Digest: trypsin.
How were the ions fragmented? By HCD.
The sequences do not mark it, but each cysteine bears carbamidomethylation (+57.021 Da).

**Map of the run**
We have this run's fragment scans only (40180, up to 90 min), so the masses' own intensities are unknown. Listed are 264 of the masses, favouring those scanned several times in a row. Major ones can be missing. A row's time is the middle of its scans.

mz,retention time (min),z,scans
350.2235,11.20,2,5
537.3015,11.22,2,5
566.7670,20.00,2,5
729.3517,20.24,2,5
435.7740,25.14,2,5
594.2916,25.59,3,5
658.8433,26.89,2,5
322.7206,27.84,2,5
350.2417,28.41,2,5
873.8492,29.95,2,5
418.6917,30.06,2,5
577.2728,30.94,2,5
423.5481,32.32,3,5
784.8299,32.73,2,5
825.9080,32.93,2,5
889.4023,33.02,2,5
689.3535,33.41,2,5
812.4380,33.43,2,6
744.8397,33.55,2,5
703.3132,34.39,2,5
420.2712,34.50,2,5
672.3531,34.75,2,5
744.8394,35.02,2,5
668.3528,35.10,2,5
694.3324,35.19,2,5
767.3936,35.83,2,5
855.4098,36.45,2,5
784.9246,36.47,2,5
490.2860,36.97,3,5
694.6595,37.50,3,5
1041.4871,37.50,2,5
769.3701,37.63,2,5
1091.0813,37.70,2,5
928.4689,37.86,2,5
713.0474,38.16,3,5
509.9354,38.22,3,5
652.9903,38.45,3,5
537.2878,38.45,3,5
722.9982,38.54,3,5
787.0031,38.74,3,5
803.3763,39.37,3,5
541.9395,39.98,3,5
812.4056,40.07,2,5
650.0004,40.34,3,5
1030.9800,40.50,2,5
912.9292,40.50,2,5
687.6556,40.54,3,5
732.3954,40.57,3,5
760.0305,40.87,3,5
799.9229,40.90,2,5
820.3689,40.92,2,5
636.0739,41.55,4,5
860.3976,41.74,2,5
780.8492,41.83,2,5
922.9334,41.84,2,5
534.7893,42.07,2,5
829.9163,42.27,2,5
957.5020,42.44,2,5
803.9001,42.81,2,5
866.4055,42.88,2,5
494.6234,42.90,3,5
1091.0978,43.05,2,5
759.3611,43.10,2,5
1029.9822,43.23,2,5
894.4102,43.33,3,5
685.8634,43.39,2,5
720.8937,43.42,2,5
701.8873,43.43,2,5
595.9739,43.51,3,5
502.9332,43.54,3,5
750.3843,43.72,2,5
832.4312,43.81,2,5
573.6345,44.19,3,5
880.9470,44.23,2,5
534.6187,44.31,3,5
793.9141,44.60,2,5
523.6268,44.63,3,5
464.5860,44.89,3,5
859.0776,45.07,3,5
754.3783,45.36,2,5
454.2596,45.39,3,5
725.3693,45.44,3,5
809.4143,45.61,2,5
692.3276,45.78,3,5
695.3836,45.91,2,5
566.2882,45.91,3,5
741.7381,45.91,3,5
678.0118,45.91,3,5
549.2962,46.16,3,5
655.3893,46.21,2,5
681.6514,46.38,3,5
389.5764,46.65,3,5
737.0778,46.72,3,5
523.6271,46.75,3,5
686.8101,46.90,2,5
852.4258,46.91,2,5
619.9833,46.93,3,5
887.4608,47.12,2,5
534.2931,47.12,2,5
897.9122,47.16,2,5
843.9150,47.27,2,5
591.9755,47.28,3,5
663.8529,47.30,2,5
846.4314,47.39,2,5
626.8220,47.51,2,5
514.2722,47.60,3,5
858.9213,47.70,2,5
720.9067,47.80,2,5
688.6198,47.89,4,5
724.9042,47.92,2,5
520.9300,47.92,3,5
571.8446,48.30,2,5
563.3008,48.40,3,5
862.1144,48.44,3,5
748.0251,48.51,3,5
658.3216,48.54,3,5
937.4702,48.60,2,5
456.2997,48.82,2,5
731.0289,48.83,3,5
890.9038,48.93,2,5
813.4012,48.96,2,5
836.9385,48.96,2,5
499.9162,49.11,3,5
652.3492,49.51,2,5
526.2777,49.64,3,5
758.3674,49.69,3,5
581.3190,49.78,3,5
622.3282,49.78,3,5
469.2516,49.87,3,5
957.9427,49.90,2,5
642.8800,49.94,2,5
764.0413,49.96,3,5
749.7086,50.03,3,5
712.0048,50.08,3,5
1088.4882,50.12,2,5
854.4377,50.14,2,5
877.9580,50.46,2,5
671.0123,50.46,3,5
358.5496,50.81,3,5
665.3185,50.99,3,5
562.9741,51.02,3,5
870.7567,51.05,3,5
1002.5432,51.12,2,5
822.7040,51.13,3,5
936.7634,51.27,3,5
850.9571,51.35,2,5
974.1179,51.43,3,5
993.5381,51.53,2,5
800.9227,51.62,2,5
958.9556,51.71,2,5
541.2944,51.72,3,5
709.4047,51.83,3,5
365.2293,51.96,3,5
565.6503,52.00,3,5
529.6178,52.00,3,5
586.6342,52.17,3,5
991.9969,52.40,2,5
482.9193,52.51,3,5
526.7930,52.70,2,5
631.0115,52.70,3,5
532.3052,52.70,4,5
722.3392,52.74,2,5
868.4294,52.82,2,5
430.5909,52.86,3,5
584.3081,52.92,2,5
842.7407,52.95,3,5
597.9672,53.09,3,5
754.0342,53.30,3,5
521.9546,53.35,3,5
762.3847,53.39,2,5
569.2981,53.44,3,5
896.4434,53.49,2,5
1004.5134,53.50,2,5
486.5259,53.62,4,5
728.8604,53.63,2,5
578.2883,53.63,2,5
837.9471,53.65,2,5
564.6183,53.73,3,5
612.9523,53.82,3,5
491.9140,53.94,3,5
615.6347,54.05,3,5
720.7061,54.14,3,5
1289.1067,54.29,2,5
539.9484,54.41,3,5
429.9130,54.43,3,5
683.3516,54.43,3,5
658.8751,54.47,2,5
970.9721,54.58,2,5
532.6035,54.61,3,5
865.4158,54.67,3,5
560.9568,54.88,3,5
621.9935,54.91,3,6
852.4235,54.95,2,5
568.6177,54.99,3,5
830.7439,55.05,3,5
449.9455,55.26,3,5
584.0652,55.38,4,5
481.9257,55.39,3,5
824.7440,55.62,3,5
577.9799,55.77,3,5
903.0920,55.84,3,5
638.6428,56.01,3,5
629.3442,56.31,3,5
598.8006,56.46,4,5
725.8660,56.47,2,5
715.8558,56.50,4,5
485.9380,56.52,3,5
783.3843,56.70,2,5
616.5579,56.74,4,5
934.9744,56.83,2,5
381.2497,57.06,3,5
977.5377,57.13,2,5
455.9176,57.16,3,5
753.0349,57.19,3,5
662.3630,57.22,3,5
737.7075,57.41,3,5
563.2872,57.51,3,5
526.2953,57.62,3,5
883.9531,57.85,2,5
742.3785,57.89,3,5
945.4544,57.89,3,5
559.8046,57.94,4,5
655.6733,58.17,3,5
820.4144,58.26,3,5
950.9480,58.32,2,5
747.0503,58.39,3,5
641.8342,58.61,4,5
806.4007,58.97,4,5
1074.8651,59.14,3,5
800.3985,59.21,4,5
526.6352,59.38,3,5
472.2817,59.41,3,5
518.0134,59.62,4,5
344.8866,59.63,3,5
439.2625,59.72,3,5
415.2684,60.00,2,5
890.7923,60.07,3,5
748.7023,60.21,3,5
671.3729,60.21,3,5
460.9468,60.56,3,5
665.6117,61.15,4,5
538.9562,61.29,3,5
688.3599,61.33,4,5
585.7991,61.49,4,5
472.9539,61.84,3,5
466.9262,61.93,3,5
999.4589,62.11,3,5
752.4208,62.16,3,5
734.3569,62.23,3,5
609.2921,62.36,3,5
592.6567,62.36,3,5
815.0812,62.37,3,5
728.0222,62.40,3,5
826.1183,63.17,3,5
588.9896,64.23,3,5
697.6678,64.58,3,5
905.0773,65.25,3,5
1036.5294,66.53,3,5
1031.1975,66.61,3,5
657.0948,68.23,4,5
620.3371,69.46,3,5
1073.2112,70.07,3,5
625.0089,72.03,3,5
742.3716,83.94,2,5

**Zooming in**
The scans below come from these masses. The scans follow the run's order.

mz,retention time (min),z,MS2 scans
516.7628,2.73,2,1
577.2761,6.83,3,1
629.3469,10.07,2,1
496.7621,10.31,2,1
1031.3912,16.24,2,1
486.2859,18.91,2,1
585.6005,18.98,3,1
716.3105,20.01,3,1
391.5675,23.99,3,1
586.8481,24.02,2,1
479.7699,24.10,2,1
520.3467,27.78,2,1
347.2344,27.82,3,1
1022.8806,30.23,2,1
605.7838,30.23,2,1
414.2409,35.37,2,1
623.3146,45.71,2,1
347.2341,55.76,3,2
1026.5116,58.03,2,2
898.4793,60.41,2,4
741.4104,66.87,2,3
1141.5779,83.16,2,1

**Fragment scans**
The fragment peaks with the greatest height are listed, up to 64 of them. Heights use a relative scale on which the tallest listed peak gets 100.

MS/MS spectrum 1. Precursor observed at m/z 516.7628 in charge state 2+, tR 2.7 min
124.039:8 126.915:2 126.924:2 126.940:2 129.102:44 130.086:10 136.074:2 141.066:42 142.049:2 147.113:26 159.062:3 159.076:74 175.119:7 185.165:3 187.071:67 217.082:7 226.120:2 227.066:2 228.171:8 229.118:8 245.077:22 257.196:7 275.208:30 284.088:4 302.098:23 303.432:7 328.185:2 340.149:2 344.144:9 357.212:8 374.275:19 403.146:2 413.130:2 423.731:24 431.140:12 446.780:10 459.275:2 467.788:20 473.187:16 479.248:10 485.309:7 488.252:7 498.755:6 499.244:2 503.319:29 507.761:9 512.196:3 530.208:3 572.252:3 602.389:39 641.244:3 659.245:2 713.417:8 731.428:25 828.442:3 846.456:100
Candidate: GEDEVEVKK
Est. probability: 99%
What each peak is: y1-H2O at 129.10 | y1-NH3 at 130.09 | y1 at 147.11 | a2 at 159.08 | b2 at 187.07 | internal ED-CO at 217.08 | internal ED-H2O at 227.07 | internal VK at 228.17 | internal EV at 229.12 | internal ED at 245.08 | y2-H2O at 257.20 | y2 at 275.21 | b3-H2O at 284.09 | b3 at 302.10 | internal VEV at 328.19 | internal DEV at 344.14 | y6-H2O(2+) at 357.21 | y3 at 374.28 | a4 at 403.15 | b4-H2O at 413.13 | y7(2+) at 423.73 | b4 at 431.14 | internal EDEV at 473.19 | y8-H2O(2+) at 479.25 | y4-H2O at 485.31 | y8(2+) at 488.25 | y4 at 503.32 | precursor-H2O(2+) at 507.76 | b5-H2O at 512.20 | b5 at 530.21 | y5 at 602.39 | b6-H2O at 641.24 | b6 at 659.25 | y6-H2O at 713.42 | y6 at 731.43 | y7-H2O at 828.44 | y7 at 846.46

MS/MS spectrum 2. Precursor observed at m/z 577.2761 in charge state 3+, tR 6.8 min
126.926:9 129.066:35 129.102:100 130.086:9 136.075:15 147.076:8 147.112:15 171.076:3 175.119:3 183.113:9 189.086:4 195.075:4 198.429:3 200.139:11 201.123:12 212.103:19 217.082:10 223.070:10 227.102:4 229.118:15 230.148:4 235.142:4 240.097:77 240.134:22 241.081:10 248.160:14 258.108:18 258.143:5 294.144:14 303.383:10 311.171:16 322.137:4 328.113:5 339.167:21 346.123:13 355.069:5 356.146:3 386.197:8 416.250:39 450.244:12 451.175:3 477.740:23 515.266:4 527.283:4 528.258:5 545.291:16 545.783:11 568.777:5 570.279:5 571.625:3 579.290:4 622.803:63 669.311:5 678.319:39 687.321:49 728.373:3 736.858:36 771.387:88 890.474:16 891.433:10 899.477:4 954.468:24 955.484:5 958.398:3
Candidate: EQVESEEKPEEPATK
Est. probability: 99%
What each peak is: y1-H2O at 129.10 | y1-NH3 at 130.09 | y1 at 147.11 | internal ES-CO at 189.09 | internal VE-CO at 201.12 | internal ES at 217.08 | internal PE at 227.10 | internal VE at 229.12 | y2-H2O at 230.15 | b2-H2O at 240.10 | internal EK-H2O at 240.13 | b2-NH3 at 241.08 | y2 at 248.16 | b2 at 258.11 | internal EK at 258.14 | internal ESE-H2O at 328.11 | b3-H2O at 339.17 | internal ESE at 346.12 | internal PEE at 356.15 | y7(2+) at 386.20 | y4 at 416.25 | y8(2+) at 450.24 | y5-H2O at 527.28 | y5 at 545.29 | y10-H2O(2+) at 570.28 | y10(2+) at 579.29 | y11(2+) at 622.80 | y12-H2O(2+) at 678.32 | y12(2+) at 687.32 | y13(2+) at 736.86 | y7 at 771.39 | y8 at 899.48

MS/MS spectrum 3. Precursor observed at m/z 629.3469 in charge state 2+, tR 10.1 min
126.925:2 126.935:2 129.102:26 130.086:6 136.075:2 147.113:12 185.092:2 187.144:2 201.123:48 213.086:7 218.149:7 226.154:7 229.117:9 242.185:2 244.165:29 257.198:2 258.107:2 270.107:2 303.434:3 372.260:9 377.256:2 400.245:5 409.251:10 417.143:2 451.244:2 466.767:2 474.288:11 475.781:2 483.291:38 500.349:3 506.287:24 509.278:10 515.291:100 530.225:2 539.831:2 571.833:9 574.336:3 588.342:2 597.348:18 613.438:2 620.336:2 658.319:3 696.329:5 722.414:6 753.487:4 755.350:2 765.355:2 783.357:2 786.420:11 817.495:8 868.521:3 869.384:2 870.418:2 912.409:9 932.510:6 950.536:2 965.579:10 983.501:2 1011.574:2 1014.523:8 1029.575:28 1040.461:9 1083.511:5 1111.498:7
Candidate: DLPDGM(ox)IKKPK
Est. probability: 99%
What each peak is: y1-H2O at 129.10 | y1-NH3 at 130.09 | y1 at 147.11 | internal PD-CO at 185.09 | a2 at 201.12 | internal PD at 213.09 | y2-H2O at 226.15 | b2 at 229.12 | internal IK at 242.19 | y2 at 244.17 | internal KK at 257.20 | internal PDG at 270.11 | y3 at 372.26 | y7(2+) at 409.25 | internal PDGM(ox) at 417.14 | y8(2+) at 466.77 | y9-CH4SO(2+) at 483.29 | y9-H2O(2+) at 506.29 | y9(2+) at 515.29 | internal PDGM(ox)I at 530.23 | y10-CH4SO(2+) at 539.83 | y10(2+) at 571.83 | precursor-CH4SO(2+) at 597.35 | y5 at 613.44 | precursor-H2O(2+) at 620.34 | internal PDGM(ox)IK at 658.32 | y7 at 817.50 | y8-CH4SO at 868.52 | y9-CH4SO at 965.58 | b9 at 1014.52 | y9 at 1029.58

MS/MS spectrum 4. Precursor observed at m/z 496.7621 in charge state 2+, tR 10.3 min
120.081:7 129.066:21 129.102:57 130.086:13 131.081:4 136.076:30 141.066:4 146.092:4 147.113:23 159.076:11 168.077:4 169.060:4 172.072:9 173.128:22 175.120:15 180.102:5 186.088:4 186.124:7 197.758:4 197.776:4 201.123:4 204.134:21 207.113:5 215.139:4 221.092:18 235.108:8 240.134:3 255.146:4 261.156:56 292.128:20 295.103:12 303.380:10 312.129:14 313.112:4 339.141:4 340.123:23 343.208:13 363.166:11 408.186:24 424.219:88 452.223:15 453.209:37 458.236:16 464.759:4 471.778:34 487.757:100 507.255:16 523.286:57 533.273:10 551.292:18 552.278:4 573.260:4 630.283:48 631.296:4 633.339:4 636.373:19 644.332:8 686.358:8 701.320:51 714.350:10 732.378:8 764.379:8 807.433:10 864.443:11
Candidate: QGGNIVYGGK
Est. probability: 99%
What each peak is: y1-H2O at 129.10 | y1-NH3 at 130.09 | imm Y at 136.08 | y1 at 147.11 | b2-H2O at 168.08 | b2-NH3 at 169.06 | internal GN at 172.07 | b2 at 186.09 | y2-H2O at 186.12 | y2 at 204.13 | internal YG at 221.09 | y3 at 261.16 | b4-H2O at 339.14 | b4-NH3 at 340.12 | y4 at 424.22 | b5-H2O at 452.22 | b5-NH3 at 453.21 | precursor-H2O(2+) at 487.76 | y5 at 523.29 | b6-H2O at 551.29 | b6-NH3 at 552.28 | y6 at 636.37 | b7-H2O at 714.35 | y8 at 807.43

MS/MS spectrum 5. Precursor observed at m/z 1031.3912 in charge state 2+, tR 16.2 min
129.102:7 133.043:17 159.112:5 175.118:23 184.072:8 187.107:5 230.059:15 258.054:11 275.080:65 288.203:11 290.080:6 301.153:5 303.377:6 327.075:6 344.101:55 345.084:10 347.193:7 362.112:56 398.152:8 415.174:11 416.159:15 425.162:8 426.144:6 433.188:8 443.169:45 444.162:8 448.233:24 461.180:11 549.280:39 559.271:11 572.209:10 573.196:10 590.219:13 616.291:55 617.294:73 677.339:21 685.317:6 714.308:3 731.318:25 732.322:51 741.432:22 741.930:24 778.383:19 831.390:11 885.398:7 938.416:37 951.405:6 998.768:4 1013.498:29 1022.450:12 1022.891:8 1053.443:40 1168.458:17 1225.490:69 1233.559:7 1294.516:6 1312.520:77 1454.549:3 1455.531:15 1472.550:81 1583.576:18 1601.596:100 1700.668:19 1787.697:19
Candidate: CNSVECSGDDCTQTCLR
Est. probability: 99%
What each peak is: a1 at 133.04 | internal SV-CO at 159.11 | y1 at 175.12 | internal SV at 187.11 | b2-NH3 at 258.05 | b2 at 275.08 | y2 at 288.20 | internal EC at 290.08 | b3-H2O at 344.10 | b3-NH3 at 345.08 | b3 at 362.11 | a4 at 433.19 | b4-H2O at 443.17 | y3 at 448.23 | b4 at 461.18 | y4 at 549.28 | b5-H2O at 572.21 | b5-NH3 at 573.20 | b5 at 590.22 | y5 at 677.34 | y6 at 778.38 | y7 at 938.42 | y8 at 1053.44 | y9 at 1168.46 | y10 at 1225.49 | y11-H2O at 1294.52 | y11 at 1312.52 | y12-H2O at 1454.55 | y12-NH3 at 1455.53 | y12 at 1472.55 | y13-H2O at 1583.58 | y13 at 1601.60 | y14 at 1700.67 | y15 at 1787.70

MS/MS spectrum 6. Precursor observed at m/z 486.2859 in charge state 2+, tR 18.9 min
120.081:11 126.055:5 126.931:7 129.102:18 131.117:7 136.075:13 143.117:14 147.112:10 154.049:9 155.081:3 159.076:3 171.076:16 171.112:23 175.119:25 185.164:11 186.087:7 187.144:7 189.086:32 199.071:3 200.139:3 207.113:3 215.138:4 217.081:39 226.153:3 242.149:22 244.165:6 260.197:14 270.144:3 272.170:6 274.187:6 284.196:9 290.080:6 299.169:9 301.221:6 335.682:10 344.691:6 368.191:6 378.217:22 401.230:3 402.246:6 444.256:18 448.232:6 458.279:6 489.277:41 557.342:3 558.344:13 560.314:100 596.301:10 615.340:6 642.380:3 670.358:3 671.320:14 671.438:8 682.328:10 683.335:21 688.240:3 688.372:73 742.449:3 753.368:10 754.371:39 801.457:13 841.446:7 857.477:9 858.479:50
Candidate: LGLQASQVR
Est. probability: 99%
What each peak is: a2 at 143.12 | internal AS at 159.08 | b2 at 171.11 | y1 at 175.12 | internal LQ at 242.15 | y2 at 274.19 | b3 at 284.20 | internal GLQ at 299.17 | y6-H2O(2+) at 335.68 | y6(2+) at 344.69 | y7(2+) at 401.23 | y3 at 402.25 | y4 at 489.28 | y5 at 560.31 | y6-H2O at 670.36 | y6 at 688.37 | y7 at 801.46 | y8-NH3 at 841.45 | y8 at 858.48

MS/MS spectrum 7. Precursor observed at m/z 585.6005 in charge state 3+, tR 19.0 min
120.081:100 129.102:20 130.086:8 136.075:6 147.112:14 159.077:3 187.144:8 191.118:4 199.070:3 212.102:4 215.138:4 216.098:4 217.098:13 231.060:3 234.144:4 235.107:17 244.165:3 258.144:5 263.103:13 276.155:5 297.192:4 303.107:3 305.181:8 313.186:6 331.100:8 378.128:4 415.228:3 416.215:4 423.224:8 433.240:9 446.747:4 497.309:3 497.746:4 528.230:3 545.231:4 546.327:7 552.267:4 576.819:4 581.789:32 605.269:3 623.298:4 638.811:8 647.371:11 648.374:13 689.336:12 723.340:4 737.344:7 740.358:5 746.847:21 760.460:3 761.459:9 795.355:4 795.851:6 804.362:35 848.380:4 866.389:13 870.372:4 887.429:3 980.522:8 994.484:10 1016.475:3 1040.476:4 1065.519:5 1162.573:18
Candidate: FDDTNPAKENAEFEK
Est. probability: 99%
What each peak is: imm F at 120.08 | y1-H2O at 129.10 | y1-NH3 at 130.09 | y1 at 147.11 | internal NP at 212.10 | internal TN at 216.10 | internal DD at 231.06 | a2 at 235.11 | y2-H2O at 258.14 | b2 at 263.10 | y2 at 276.16 | internal PAK at 297.19 | b3 at 378.13 | y3 at 423.22 | y8(2+) at 497.75 | y4 at 552.27 | y10(2+) at 581.79 | y5 at 623.30 | y11(2+) at 638.81 | y12(2+) at 689.34 | y6 at 737.34 | y13(2+) at 746.85 | y14-H2O(2+) at 795.36 | y14-H2O(2+) iso1 at 795.85 | y14(2+) at 804.36 | y7-H2O at 848.38 | y7 at 866.39 | y8 at 994.48 | y9 at 1065.52 | y10 at 1162.57

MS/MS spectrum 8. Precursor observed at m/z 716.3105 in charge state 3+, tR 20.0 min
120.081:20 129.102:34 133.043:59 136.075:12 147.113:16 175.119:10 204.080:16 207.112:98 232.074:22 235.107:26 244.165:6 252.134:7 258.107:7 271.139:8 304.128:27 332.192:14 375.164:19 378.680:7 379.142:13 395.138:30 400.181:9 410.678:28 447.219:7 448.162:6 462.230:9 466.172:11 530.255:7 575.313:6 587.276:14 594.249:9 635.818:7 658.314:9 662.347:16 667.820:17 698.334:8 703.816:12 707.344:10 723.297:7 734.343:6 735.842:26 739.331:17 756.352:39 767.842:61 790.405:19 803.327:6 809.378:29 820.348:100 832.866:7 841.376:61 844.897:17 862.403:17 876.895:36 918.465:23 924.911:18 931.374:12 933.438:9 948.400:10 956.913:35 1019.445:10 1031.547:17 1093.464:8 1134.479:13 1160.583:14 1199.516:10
Candidate: SFCAFGAGSKDAQPEM(ox)DNAK
Est. probability: 99%
What each peak is: imm F at 120.08 | y1-H2O at 129.10 | imm C(cam) at 133.04 | y1 at 147.11 | internal CA-CO at 204.08 | a2 at 207.11 | internal CA at 232.07 | b2 at 235.11 | y3 at 332.19 | y7-CH4SO(2+) at 378.68 | internal FCA at 379.14 | b3 at 395.14 | y7(2+) at 410.68 | y4 at 447.22 | b4-H2O at 448.16 | b4 at 466.17 | y5-CH4SO at 530.26 | y5 at 594.25 | y13(2+) at 703.82 | y6 at 723.30 | y15-CH4SO(2+) at 735.84 | y14(2+) at 739.33 | y7-CH4SO at 756.35 | y15(2+) at 767.84 | y7-NH3 at 803.33 | y16-CH4SO(2+) at 809.38 | y7 at 820.35 | y16-NH3(2+) at 832.87 | y16(2+) at 841.38 | y17-CH4SO(2+) at 844.90 | y17(2+) at 876.90 | y18-CH4SO(2+) at 924.91 | y8-NH3 at 931.37 | y8 at 948.40 | y18(2+) at 956.91 | y9 at 1019.45 | y10 at 1134.48 | b12 at 1199.52

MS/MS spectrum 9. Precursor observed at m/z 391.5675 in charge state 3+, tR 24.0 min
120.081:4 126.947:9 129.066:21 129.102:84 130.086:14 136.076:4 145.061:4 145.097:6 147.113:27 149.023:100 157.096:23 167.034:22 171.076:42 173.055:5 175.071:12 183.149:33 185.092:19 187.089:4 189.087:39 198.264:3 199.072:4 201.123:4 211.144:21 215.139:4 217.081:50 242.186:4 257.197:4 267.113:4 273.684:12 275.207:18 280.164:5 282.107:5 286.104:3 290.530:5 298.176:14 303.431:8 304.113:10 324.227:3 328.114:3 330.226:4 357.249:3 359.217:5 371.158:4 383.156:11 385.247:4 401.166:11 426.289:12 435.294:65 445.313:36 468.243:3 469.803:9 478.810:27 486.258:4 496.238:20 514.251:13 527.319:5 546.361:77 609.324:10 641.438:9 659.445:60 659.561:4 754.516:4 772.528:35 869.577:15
Candidate: TDSPLLTGLKK
Est. probability: 99%
What each peak is: y1-H2O at 129.10 | y1-NH3 at 130.09 | y1 at 147.11 | internal SP-CO at 157.10 | internal PL-CO at 183.15 | internal SP at 185.09 | a2 at 189.09 | b2-H2O at 199.07 | internal PL at 211.14 | internal LT at 215.14 | b2 at 217.08 | internal LK at 242.19 | y2-H2O at 257.20 | y5(2+) at 273.68 | y2 at 275.21 | internal SPL-H2O at 280.16 | b3-H2O at 286.10 | y8(3+) at 290.53 | internal SPL at 298.18 | b3 at 304.11 | internal PLL at 324.23 | y6(2+) at 330.23 | b4-H2O at 383.16 | internal LLTG at 385.25 | b4 at 401.17 | y8-H2O(2+) at 426.29 | y8(2+) at 435.29 | y4 at 445.31 | y9-H2O(2+) at 469.80 | y9(2+) at 478.81 | a5 at 486.26 | b5-H2O at 496.24 | b5 at 514.25 | y10-H2O(2+) at 527.32 | y5 at 546.36 | b6-H2O at 609.32 | y6-H2O at 641.44 | y6 at 659.45 | y7-H2O at 754.52 | y7 at 772.53 | y8 at 869.58

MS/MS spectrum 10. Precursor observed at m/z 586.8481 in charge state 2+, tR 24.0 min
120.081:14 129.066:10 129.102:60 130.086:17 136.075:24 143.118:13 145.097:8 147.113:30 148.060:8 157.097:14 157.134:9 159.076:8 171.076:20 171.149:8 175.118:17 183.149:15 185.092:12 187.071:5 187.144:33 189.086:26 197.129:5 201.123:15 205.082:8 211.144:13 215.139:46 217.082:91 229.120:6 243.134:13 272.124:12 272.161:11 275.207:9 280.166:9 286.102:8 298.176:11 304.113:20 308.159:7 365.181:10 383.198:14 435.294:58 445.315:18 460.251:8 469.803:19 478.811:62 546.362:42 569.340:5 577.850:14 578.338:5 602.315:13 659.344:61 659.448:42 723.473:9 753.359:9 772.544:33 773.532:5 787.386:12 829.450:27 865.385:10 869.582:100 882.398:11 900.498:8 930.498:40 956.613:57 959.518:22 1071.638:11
Same neutral mass as scan 9, at another charge and at about the same time. The peaks in common include that scan's y1, y2, y4, y5, y6, y8, y8(2+) and y9(2+).
Candidate: TDSPLLTGLKK
Est. probability: 99%
What each peak is: y1-H2O at 129.10 | y1-NH3 at 130.09 | y1 at 147.11 | internal SP-CO at 157.10 | internal TG at 159.08 | internal PL-CO at 183.15 | internal SP at 185.09 | internal LT-CO at 187.14 | a2 at 189.09 | internal LT-H2O at 197.13 | internal PL at 211.14 | internal LT at 215.14 | b2 at 217.08 | internal LTG at 272.16 | y2 at 275.21 | internal SPL-H2O at 280.17 | b3-H2O at 286.10 | internal SPL at 298.18 | b3 at 304.11 | y8(2+) at 435.29 | y4 at 445.32 | y9-H2O(2+) at 469.80 | y9(2+) at 478.81 | y5 at 546.36 | precursor-H2O(2+) at 577.85 | precursor-NH3(2+) at 578.34 | y6 at 659.45 | y8 at 869.58 | y9 at 956.61 | y10 at 1071.64

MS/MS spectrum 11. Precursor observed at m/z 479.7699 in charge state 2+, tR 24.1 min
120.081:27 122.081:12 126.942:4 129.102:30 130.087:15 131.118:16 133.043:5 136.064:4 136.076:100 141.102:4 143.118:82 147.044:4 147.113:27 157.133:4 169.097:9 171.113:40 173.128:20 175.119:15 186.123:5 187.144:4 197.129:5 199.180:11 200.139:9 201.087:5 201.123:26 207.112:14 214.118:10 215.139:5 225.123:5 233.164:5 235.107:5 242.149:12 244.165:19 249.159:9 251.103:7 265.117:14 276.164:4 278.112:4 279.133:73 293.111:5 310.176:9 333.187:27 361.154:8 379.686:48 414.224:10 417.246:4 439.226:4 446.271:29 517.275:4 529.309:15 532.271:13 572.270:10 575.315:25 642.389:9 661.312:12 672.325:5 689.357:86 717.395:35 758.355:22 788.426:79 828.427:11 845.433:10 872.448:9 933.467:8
Candidate: GIVNELGTR
Est. probability: 99%
What each peak is: a2 at 143.12 | b2 at 171.11 | y1 at 175.12 | y2 at 276.16 | y3 at 333.19 | y4 at 446.27 | y5 at 575.32 | y6-NH3 at 672.33 | y6 at 689.36 | y7 at 788.43

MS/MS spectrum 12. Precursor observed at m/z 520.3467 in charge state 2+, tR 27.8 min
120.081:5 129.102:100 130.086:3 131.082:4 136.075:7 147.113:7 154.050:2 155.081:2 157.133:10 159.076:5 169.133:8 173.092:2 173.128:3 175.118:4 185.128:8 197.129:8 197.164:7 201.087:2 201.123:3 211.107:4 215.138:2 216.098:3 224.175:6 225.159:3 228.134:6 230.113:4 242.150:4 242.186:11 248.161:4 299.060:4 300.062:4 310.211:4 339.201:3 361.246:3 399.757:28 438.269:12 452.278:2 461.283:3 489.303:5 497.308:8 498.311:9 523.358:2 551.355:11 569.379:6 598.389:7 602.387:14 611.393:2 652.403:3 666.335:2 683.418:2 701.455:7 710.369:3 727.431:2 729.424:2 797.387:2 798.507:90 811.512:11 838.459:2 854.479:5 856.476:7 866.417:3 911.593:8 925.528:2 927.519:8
Candidate: KLPVLQITK
Est. probability: 99%
What each peak is: y1-H2O at 129.10 | y1-NH3 at 130.09 | y1 at 147.11 | b2-H2O at 224.18 | b2-NH3 at 225.16 | b2 at 242.19 | y2 at 248.16 | internal LPV at 310.21 | y3 at 361.25 | y7(2+) at 399.76 | internal PVLQ at 438.27 | y4 at 489.30 | internal PVLQI at 551.36 | y5 at 602.39 | internal PVLQIT at 652.40 | y6 at 701.46 | y7 at 798.51 | y8 at 911.59

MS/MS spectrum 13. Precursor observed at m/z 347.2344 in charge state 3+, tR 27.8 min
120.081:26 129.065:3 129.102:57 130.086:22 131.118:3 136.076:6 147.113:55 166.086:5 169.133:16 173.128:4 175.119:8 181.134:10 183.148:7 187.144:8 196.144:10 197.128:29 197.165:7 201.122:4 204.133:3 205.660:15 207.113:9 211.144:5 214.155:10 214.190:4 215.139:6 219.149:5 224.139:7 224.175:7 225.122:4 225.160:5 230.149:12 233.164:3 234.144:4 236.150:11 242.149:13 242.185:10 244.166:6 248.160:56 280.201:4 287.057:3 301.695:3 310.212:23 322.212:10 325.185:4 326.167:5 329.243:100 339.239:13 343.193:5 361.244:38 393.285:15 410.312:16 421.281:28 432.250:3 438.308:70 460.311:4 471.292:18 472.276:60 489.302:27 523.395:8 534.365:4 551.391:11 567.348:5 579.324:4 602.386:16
The same neutral mass as scan 12, in a different charge state and at about the same time. Recurring here: scan 12's b2, y1, y2, y3, y4 and y5.
Candidate: KLPVLQITK
Est. probability: 99%
What each peak is: y1-H2O at 129.10 | y1-NH3 at 130.09 | y1 at 147.11 | internal PV-CO at 169.13 | internal IT-CO at 187.14 | internal PV at 197.13 | b4-NH3(2+) at 211.14 | internal LQ-CO at 214.16 | a2 at 214.19 | internal IT at 215.14 | b2-H2O at 224.18 | b2-NH3 at 225.16 | y2-H2O at 230.15 | y4-H2O(2+) at 236.15 | internal LQ at 242.15 | b2 at 242.19 | y2 at 248.16 | y5(2+) at 301.70 | internal LPV at 310.21 | b3-NH3 at 322.21 | b3 at 339.24 | y3 at 361.24 | a4 at 410.31 | b4-NH3 at 421.28 | b4 at 438.31 | y4-H2O at 471.29 | y4-NH3 at 472.28 | y4 at 489.30 | a5 at 523.40 | b5-NH3 at 534.37 | b5 at 551.39 | y5 at 602.39

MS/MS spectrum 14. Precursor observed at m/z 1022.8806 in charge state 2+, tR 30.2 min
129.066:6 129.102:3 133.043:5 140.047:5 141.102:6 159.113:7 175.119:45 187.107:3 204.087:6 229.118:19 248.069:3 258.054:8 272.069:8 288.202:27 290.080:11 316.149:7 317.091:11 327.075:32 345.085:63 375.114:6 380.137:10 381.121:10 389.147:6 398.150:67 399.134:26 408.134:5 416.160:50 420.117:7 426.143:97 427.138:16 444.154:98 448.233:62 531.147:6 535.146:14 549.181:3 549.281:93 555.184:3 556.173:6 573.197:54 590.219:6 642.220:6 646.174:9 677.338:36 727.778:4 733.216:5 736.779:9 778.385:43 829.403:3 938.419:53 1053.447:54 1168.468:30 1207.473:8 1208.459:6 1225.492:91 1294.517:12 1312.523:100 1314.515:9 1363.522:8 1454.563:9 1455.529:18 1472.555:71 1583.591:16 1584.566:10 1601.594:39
Compared with scan 5, this peptide measures about 17.02 Da lighter. The peaks in common include that scan's y6, y7, y8, y9, y10, y11, y12 and y13. Moved by the same mass: that scan's b2 to 258.05, b3 to 345.09, b4 to 444.15, b5 to 573.20.
Candidate: CN(-nh3)SVECSGDDCTQTCLR
Est. probability: 75%
What each peak is: a1 at 133.04 | internal SV-CO at 159.11 | y1 at 175.12 | internal SV at 187.11 | internal VE at 229.12 | internal CS at 248.07 | b2 at 258.05 | internal EC-H2O at 272.07 | y2 at 288.20 | internal EC at 290.08 | internal SVE at 316.15 | a3 at 317.09 | b3-H2O at 327.08 | b3 at 345.09 | internal SGDD at 375.11 | internal VEC at 389.15 | a4 at 416.16 | internal CSGD at 420.12 | b4-H2O at 426.14 | b4 at 444.15 | y3 at 448.23 | y4 at 549.28 | b5-H2O at 555.18 | b5-NH3 at 556.17 | b5 at 573.20 | y5 at 677.34 | y12-H2O(2+) at 727.78 | y12(2+) at 736.78 | y6 at 778.39 | y7 at 938.42 | y8 at 1053.45 | y9 at 1168.47 | y10-H2O at 1207.47 | y10-NH3 at 1208.46 | y10 at 1225.49 | y11-H2O at 1294.52 | y11 at 1312.52 | y12-NH3 at 1455.53 | y12 at 1472.56 | y13-H2O at 1583.59 | y13-NH3 at 1584.57 | y13 at 1601.59

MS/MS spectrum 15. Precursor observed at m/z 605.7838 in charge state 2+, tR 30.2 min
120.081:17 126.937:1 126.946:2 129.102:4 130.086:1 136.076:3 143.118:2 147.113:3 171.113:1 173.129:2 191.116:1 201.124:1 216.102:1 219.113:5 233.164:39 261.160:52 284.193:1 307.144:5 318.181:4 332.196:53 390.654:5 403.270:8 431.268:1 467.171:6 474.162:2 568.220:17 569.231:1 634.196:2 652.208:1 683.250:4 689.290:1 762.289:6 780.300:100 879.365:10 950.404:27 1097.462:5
Candidate: IFAVPDTCCK
Est. probability: 99%
What each peak is: imm F at 120.08 | y1-H2O at 129.10 | y1-NH3 at 130.09 | internal AV-CO at 143.12 | y1 at 147.11 | internal AV at 171.11 | internal FA-CO at 191.12 | internal FA at 219.11 | a2 at 233.16 | b2 at 261.16 | y2 at 307.14 | internal FAV at 318.18 | b3 at 332.20 | y6(2+) at 390.65 | a4 at 403.27 | b4 at 431.27 | y3 at 467.17 | internal PDTC at 474.16 | y4 at 568.22 | internal PDTCC at 634.20 | y5 at 683.25 | y6-H2O at 762.29 | y6 at 780.30 | y7 at 879.37 | y8 at 950.40 | y9 at 1097.46

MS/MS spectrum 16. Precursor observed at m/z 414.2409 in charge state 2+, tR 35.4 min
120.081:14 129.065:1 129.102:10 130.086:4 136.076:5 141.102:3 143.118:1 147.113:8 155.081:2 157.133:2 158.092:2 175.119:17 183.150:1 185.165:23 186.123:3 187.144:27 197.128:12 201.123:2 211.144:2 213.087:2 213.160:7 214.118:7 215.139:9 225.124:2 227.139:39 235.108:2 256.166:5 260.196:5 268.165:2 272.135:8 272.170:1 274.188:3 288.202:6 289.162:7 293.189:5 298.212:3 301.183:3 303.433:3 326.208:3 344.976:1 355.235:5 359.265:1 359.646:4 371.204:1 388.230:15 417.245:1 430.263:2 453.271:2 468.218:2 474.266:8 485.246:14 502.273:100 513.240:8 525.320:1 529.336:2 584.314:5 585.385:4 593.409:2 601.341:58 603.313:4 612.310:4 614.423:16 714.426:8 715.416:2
Candidate: (ac)-ALVNVNR
Est. probability: 99%
What each peak is: y1-NH3 at 158.09 | y1 at 175.12 | internal LV-CO at 185.17 | internal VN-CO at 186.12 | internal LV at 213.16 | internal VN at 214.12 | b2 at 227.14 | y2-NH3 at 272.14 | y2 at 289.16 | a3 at 298.21 | b3 at 326.21 | y3-NH3 at 371.20 | y3 at 388.23 | y4-NH3 at 485.25 | y4 at 502.27 | y5-NH3 at 584.31 | y5 at 601.34 | y6 at 714.43

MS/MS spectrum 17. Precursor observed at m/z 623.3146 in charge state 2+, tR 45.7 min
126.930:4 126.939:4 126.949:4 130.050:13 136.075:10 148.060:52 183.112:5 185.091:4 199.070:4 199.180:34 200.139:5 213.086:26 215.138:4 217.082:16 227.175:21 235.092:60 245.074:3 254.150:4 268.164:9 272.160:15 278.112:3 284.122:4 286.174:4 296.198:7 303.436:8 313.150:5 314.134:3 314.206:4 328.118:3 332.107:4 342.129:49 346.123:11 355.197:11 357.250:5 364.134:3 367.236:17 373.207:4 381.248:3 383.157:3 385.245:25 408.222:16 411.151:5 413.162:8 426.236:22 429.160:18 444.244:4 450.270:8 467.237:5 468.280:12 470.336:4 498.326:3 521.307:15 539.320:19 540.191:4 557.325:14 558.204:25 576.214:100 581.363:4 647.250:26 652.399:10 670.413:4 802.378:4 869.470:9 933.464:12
Candidate: unidentified

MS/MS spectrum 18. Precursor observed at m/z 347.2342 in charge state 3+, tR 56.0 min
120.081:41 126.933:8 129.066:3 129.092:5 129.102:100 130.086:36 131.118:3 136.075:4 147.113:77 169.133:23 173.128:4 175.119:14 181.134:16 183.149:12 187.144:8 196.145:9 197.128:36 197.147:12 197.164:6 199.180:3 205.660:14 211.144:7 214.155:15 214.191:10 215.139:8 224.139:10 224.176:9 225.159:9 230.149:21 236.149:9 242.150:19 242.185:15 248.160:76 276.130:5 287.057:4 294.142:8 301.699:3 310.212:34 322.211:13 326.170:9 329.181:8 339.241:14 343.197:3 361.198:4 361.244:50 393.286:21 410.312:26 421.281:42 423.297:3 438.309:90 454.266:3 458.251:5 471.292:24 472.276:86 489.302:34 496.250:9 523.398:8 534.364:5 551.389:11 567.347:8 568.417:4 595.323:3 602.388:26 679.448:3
Same precursor as scan 13, but 28 min later. Recurring here: that scan's b4, b5, y1, y2, y3, y4, y5 and y5(2+).
Candidate: KLPVLQITK
Est. probability: 99%
What each peak is: y1-H2O at 129.10 | y1-NH3 at 130.09 | y1 at 147.11 | internal PV-CO at 169.13 | internal IT-CO at 187.14 | internal PV at 197.13 | b4-NH3(2+) at 211.14 | internal LQ-CO at 214.16 | a2 at 214.19 | internal IT at 215.14 | b2-H2O at 224.18 | b2-NH3 at 225.16 | y2-H2O at 230.15 | y4-H2O(2+) at 236.15 | internal LQ at 242.15 | b2 at 242.19 | y2 at 248.16 | y5(2+) at 301.70 | internal LPV at 310.21 | b3-NH3 at 322.21 | b3 at 339.24 | internal QIT at 343.20 | y3 at 361.24 | a4 at 410.31 | b4-NH3 at 421.28 | internal LPVL at 423.30 | b4 at 438.31 | y4-H2O at 471.29 | y4-NH3 at 472.28 | y4 at 489.30 | a5 at 523.40 | b5-NH3 at 534.36 | b5 at 551.39 | y5 at 602.39 | b6 at 679.45

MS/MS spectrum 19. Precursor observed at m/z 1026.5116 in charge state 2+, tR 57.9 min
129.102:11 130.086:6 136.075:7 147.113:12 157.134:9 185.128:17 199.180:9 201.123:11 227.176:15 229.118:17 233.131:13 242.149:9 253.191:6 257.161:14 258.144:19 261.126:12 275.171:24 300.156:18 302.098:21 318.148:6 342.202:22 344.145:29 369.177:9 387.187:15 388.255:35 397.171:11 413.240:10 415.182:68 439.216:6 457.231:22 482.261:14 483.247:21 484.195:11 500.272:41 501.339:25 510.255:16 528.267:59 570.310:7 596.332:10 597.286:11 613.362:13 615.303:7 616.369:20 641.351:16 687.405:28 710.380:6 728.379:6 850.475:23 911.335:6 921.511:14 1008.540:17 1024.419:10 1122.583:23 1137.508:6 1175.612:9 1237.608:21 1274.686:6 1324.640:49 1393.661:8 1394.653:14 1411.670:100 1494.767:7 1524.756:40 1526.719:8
Candidate: LADDLLSSDNSAYADIIQK
Est. probability: 99%
What each peak is: y1-H2O at 129.10 | y1-NH3 at 130.09 | imm Y at 136.08 | y1 at 147.11 | a2 at 157.13 | b2 at 185.13 | internal LL-CO at 199.18 | internal LS at 201.12 | internal LL at 227.18 | internal DL at 229.12 | internal IQ at 242.15 | y2-H2O at 257.16 | y2-NH3 at 258.14 | y2 at 275.17 | b3 at 300.16 | internal ADD at 302.10 | internal DLL at 342.20 | internal DDL at 344.15 | a4 at 387.19 | y3 at 388.26 | b4-H2O at 397.17 | internal ADII at 413.24 | b4 at 415.18 | internal DDLL at 457.23 | a5 at 500.27 | y4 at 501.34 | b5-H2O at 510.26 | b5 at 528.27 | y5 at 616.37 | b6 at 641.35 | y6 at 687.41 | b7-H2O at 710.38 | b7 at 728.38 | y7 at 850.48 | y8 at 921.51 | y9 at 1008.54 | y10 at 1122.58 | y11 at 1237.61 | y12 at 1324.64 | y13-H2O at 1393.66 | y13-NH3 at 1394.65 | y13 at 1411.67 | y14 at 1524.76

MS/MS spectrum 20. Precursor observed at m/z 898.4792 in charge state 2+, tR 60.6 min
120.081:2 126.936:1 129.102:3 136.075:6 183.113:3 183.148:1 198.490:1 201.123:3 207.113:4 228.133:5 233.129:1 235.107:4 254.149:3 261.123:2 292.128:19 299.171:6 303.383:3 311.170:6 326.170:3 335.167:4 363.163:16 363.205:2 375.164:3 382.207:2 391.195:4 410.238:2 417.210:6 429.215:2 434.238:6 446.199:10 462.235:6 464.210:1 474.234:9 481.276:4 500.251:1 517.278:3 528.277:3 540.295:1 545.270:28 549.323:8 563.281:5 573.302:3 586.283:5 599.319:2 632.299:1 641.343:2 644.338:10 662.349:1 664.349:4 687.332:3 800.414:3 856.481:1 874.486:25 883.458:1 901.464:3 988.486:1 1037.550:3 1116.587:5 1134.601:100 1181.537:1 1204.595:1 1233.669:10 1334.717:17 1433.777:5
Candidate: AYGAVTVPYPIDTLTSK
Est. probability: 99%
What each peak is: y1-H2O at 129.10 | imm Y at 136.08 | internal VT-H2O at 183.11 | internal VT at 201.12 | a2 at 207.11 | internal GAV at 228.13 | internal PY-CO at 233.13 | b2 at 235.11 | internal PY at 261.12 | b3 at 292.13 | internal PID at 326.17 | b4 at 363.16 | internal YGAV at 391.20 | a5 at 434.24 | b5 at 462.24 | b6-H2O at 545.27 | y5 at 549.32 | b6 at 563.28 | internal PYPID at 586.28 | b7-H2O at 644.34 | b7 at 662.35 | y6 at 664.35 | internal PYPIDT at 687.33 | y8-H2O at 856.48 | y8 at 874.49 | y9 at 1037.55 | y10-H2O at 1116.59 | y10 at 1134.60 | y11 at 1233.67 | y12 at 1334.72 | y13 at 1433.78

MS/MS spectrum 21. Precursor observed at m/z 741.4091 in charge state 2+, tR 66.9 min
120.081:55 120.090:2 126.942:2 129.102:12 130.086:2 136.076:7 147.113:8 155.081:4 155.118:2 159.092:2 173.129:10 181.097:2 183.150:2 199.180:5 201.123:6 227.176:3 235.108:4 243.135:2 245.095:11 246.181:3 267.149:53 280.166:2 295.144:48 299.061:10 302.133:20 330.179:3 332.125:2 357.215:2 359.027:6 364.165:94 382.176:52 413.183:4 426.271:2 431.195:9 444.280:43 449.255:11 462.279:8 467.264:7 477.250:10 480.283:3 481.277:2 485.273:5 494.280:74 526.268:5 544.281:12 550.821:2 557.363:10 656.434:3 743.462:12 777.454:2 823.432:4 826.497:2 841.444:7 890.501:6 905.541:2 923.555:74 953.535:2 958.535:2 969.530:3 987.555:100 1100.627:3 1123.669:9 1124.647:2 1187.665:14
Candidate: FFSIPM(ox)SVLPTVK
Est. probability: 99%
What each peak is: imm F at 120.08 | y1-H2O at 129.10 | y1-NH3 at 130.09 | y1 at 147.11 | internal SI-CO at 173.13 | internal SI at 201.12 | internal FS at 235.11 | internal PM(ox) at 245.10 | y2 at 246.18 | a2 at 267.15 | b2 at 295.14 | internal PM(ox)S at 332.13 | b3-H2O at 364.17 | b3 at 382.18 | y4-H2O at 426.27 | internal PM(ox)SV at 431.20 | y4 at 444.28 | y9-CH4SO(2+) at 462.28 | b4-H2O at 477.25 | y9-H2O(2+) at 485.27 | y9(2+) at 494.28 | internal PM(ox)SVL at 544.28 | y10(2+) at 550.82 | y5 at 557.36 | y6 at 656.43 | y7 at 743.46 | y8-CH4SO at 826.50 | y8 at 890.50 | y9-CH4SO at 923.56 | y9 at 987.56 | y10 at 1100.63 | y11-CH4SO at 1123.67 | y11 at 1187.67

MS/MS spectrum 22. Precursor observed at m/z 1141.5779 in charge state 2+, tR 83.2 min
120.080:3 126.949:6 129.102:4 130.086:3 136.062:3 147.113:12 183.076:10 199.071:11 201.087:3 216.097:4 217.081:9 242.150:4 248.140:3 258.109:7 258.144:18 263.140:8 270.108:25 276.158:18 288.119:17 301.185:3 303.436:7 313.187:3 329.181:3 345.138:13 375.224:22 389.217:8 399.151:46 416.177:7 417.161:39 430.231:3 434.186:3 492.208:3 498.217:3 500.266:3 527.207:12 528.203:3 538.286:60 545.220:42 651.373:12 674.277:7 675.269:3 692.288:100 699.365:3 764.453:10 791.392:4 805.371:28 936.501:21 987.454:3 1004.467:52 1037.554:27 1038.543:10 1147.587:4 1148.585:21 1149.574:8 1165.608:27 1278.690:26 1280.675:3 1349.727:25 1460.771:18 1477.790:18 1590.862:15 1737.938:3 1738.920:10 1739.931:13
Candidate: (ac)-SASEQFIQAIQTGDLIYVEK
Est. probability: 99%
What each peak is: imm F at 120.08 | y1-H2O at 129.10 | y1-NH3 at 130.09 | y1 at 147.11 | b2-H2O at 183.08 | internal SE-H2O at 199.07 | b2 at 201.09 | internal SE at 217.08 | internal IQ at 242.15 | internal EQ at 258.11 | y2-H2O at 258.14 | internal YV at 263.14 | b3-H2O at 270.11 | y2 at 276.16 | b3 at 288.12 | internal IQA at 313.19 | internal SEQ at 345.14 | y3 at 375.22 | internal QFI at 389.22 | b4-H2O at 399.15 | internal ASEQ at 416.18 | b4 at 417.16 | internal SEQF at 492.21 | b5-H2O at 527.21 | y4 at 538.29 | b5 at 545.22 | y5 at 651.37 | b6-H2O at 674.28 | b6 at 692.29 | y6 at 764.45 | b7 at 805.37 | y8 at 936.50 | b9 at 1004.47 | y9 at 1037.55 | y10-NH3 at 1148.59 | y10 at 1165.61 | y11 at 1278.69 | y12 at 1349.73 | y13-NH3 at 1460.77 | y13 at 1477.79 | y14 at 1590.86 | y15 at 1737.94

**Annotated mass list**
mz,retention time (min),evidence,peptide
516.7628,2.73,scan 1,GEDEVEVKK
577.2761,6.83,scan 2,EQVESEEKPEEPATK
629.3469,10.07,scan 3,DLPDGM(ox)IKKPK
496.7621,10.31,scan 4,QGGNIVYGGK
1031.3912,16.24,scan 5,CNSVECSGDDCTQTCLR
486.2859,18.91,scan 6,LGLQASQVR
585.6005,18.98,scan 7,FDDTNPAKENAEFEK
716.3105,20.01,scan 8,SFCAFGAGSKDAQPEM(ox)DNAK
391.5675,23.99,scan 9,TDSPLLTGLKK
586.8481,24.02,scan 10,TDSPLLTGLKK
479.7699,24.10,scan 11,GIVNELGTR
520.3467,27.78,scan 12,KLPVLQITK
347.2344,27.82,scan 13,KLPVLQITK
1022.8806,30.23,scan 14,CN(-nh3)SVECSGDDCTQTCLR (uncertain)
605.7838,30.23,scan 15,IFAVPDTCCK
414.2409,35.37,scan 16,(ac)-ALVNVNR
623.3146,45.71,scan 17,not assigned
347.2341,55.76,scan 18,KLPVLQITK
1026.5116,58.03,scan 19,LADDLLSSDNSAYADIIQK
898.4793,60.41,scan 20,AYGAVTVPYPIDTLTSK
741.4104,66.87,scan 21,FFSIPM(ox)SVLPTVK
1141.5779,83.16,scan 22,(ac)-SASEQFIQAIQTGDLIYVEK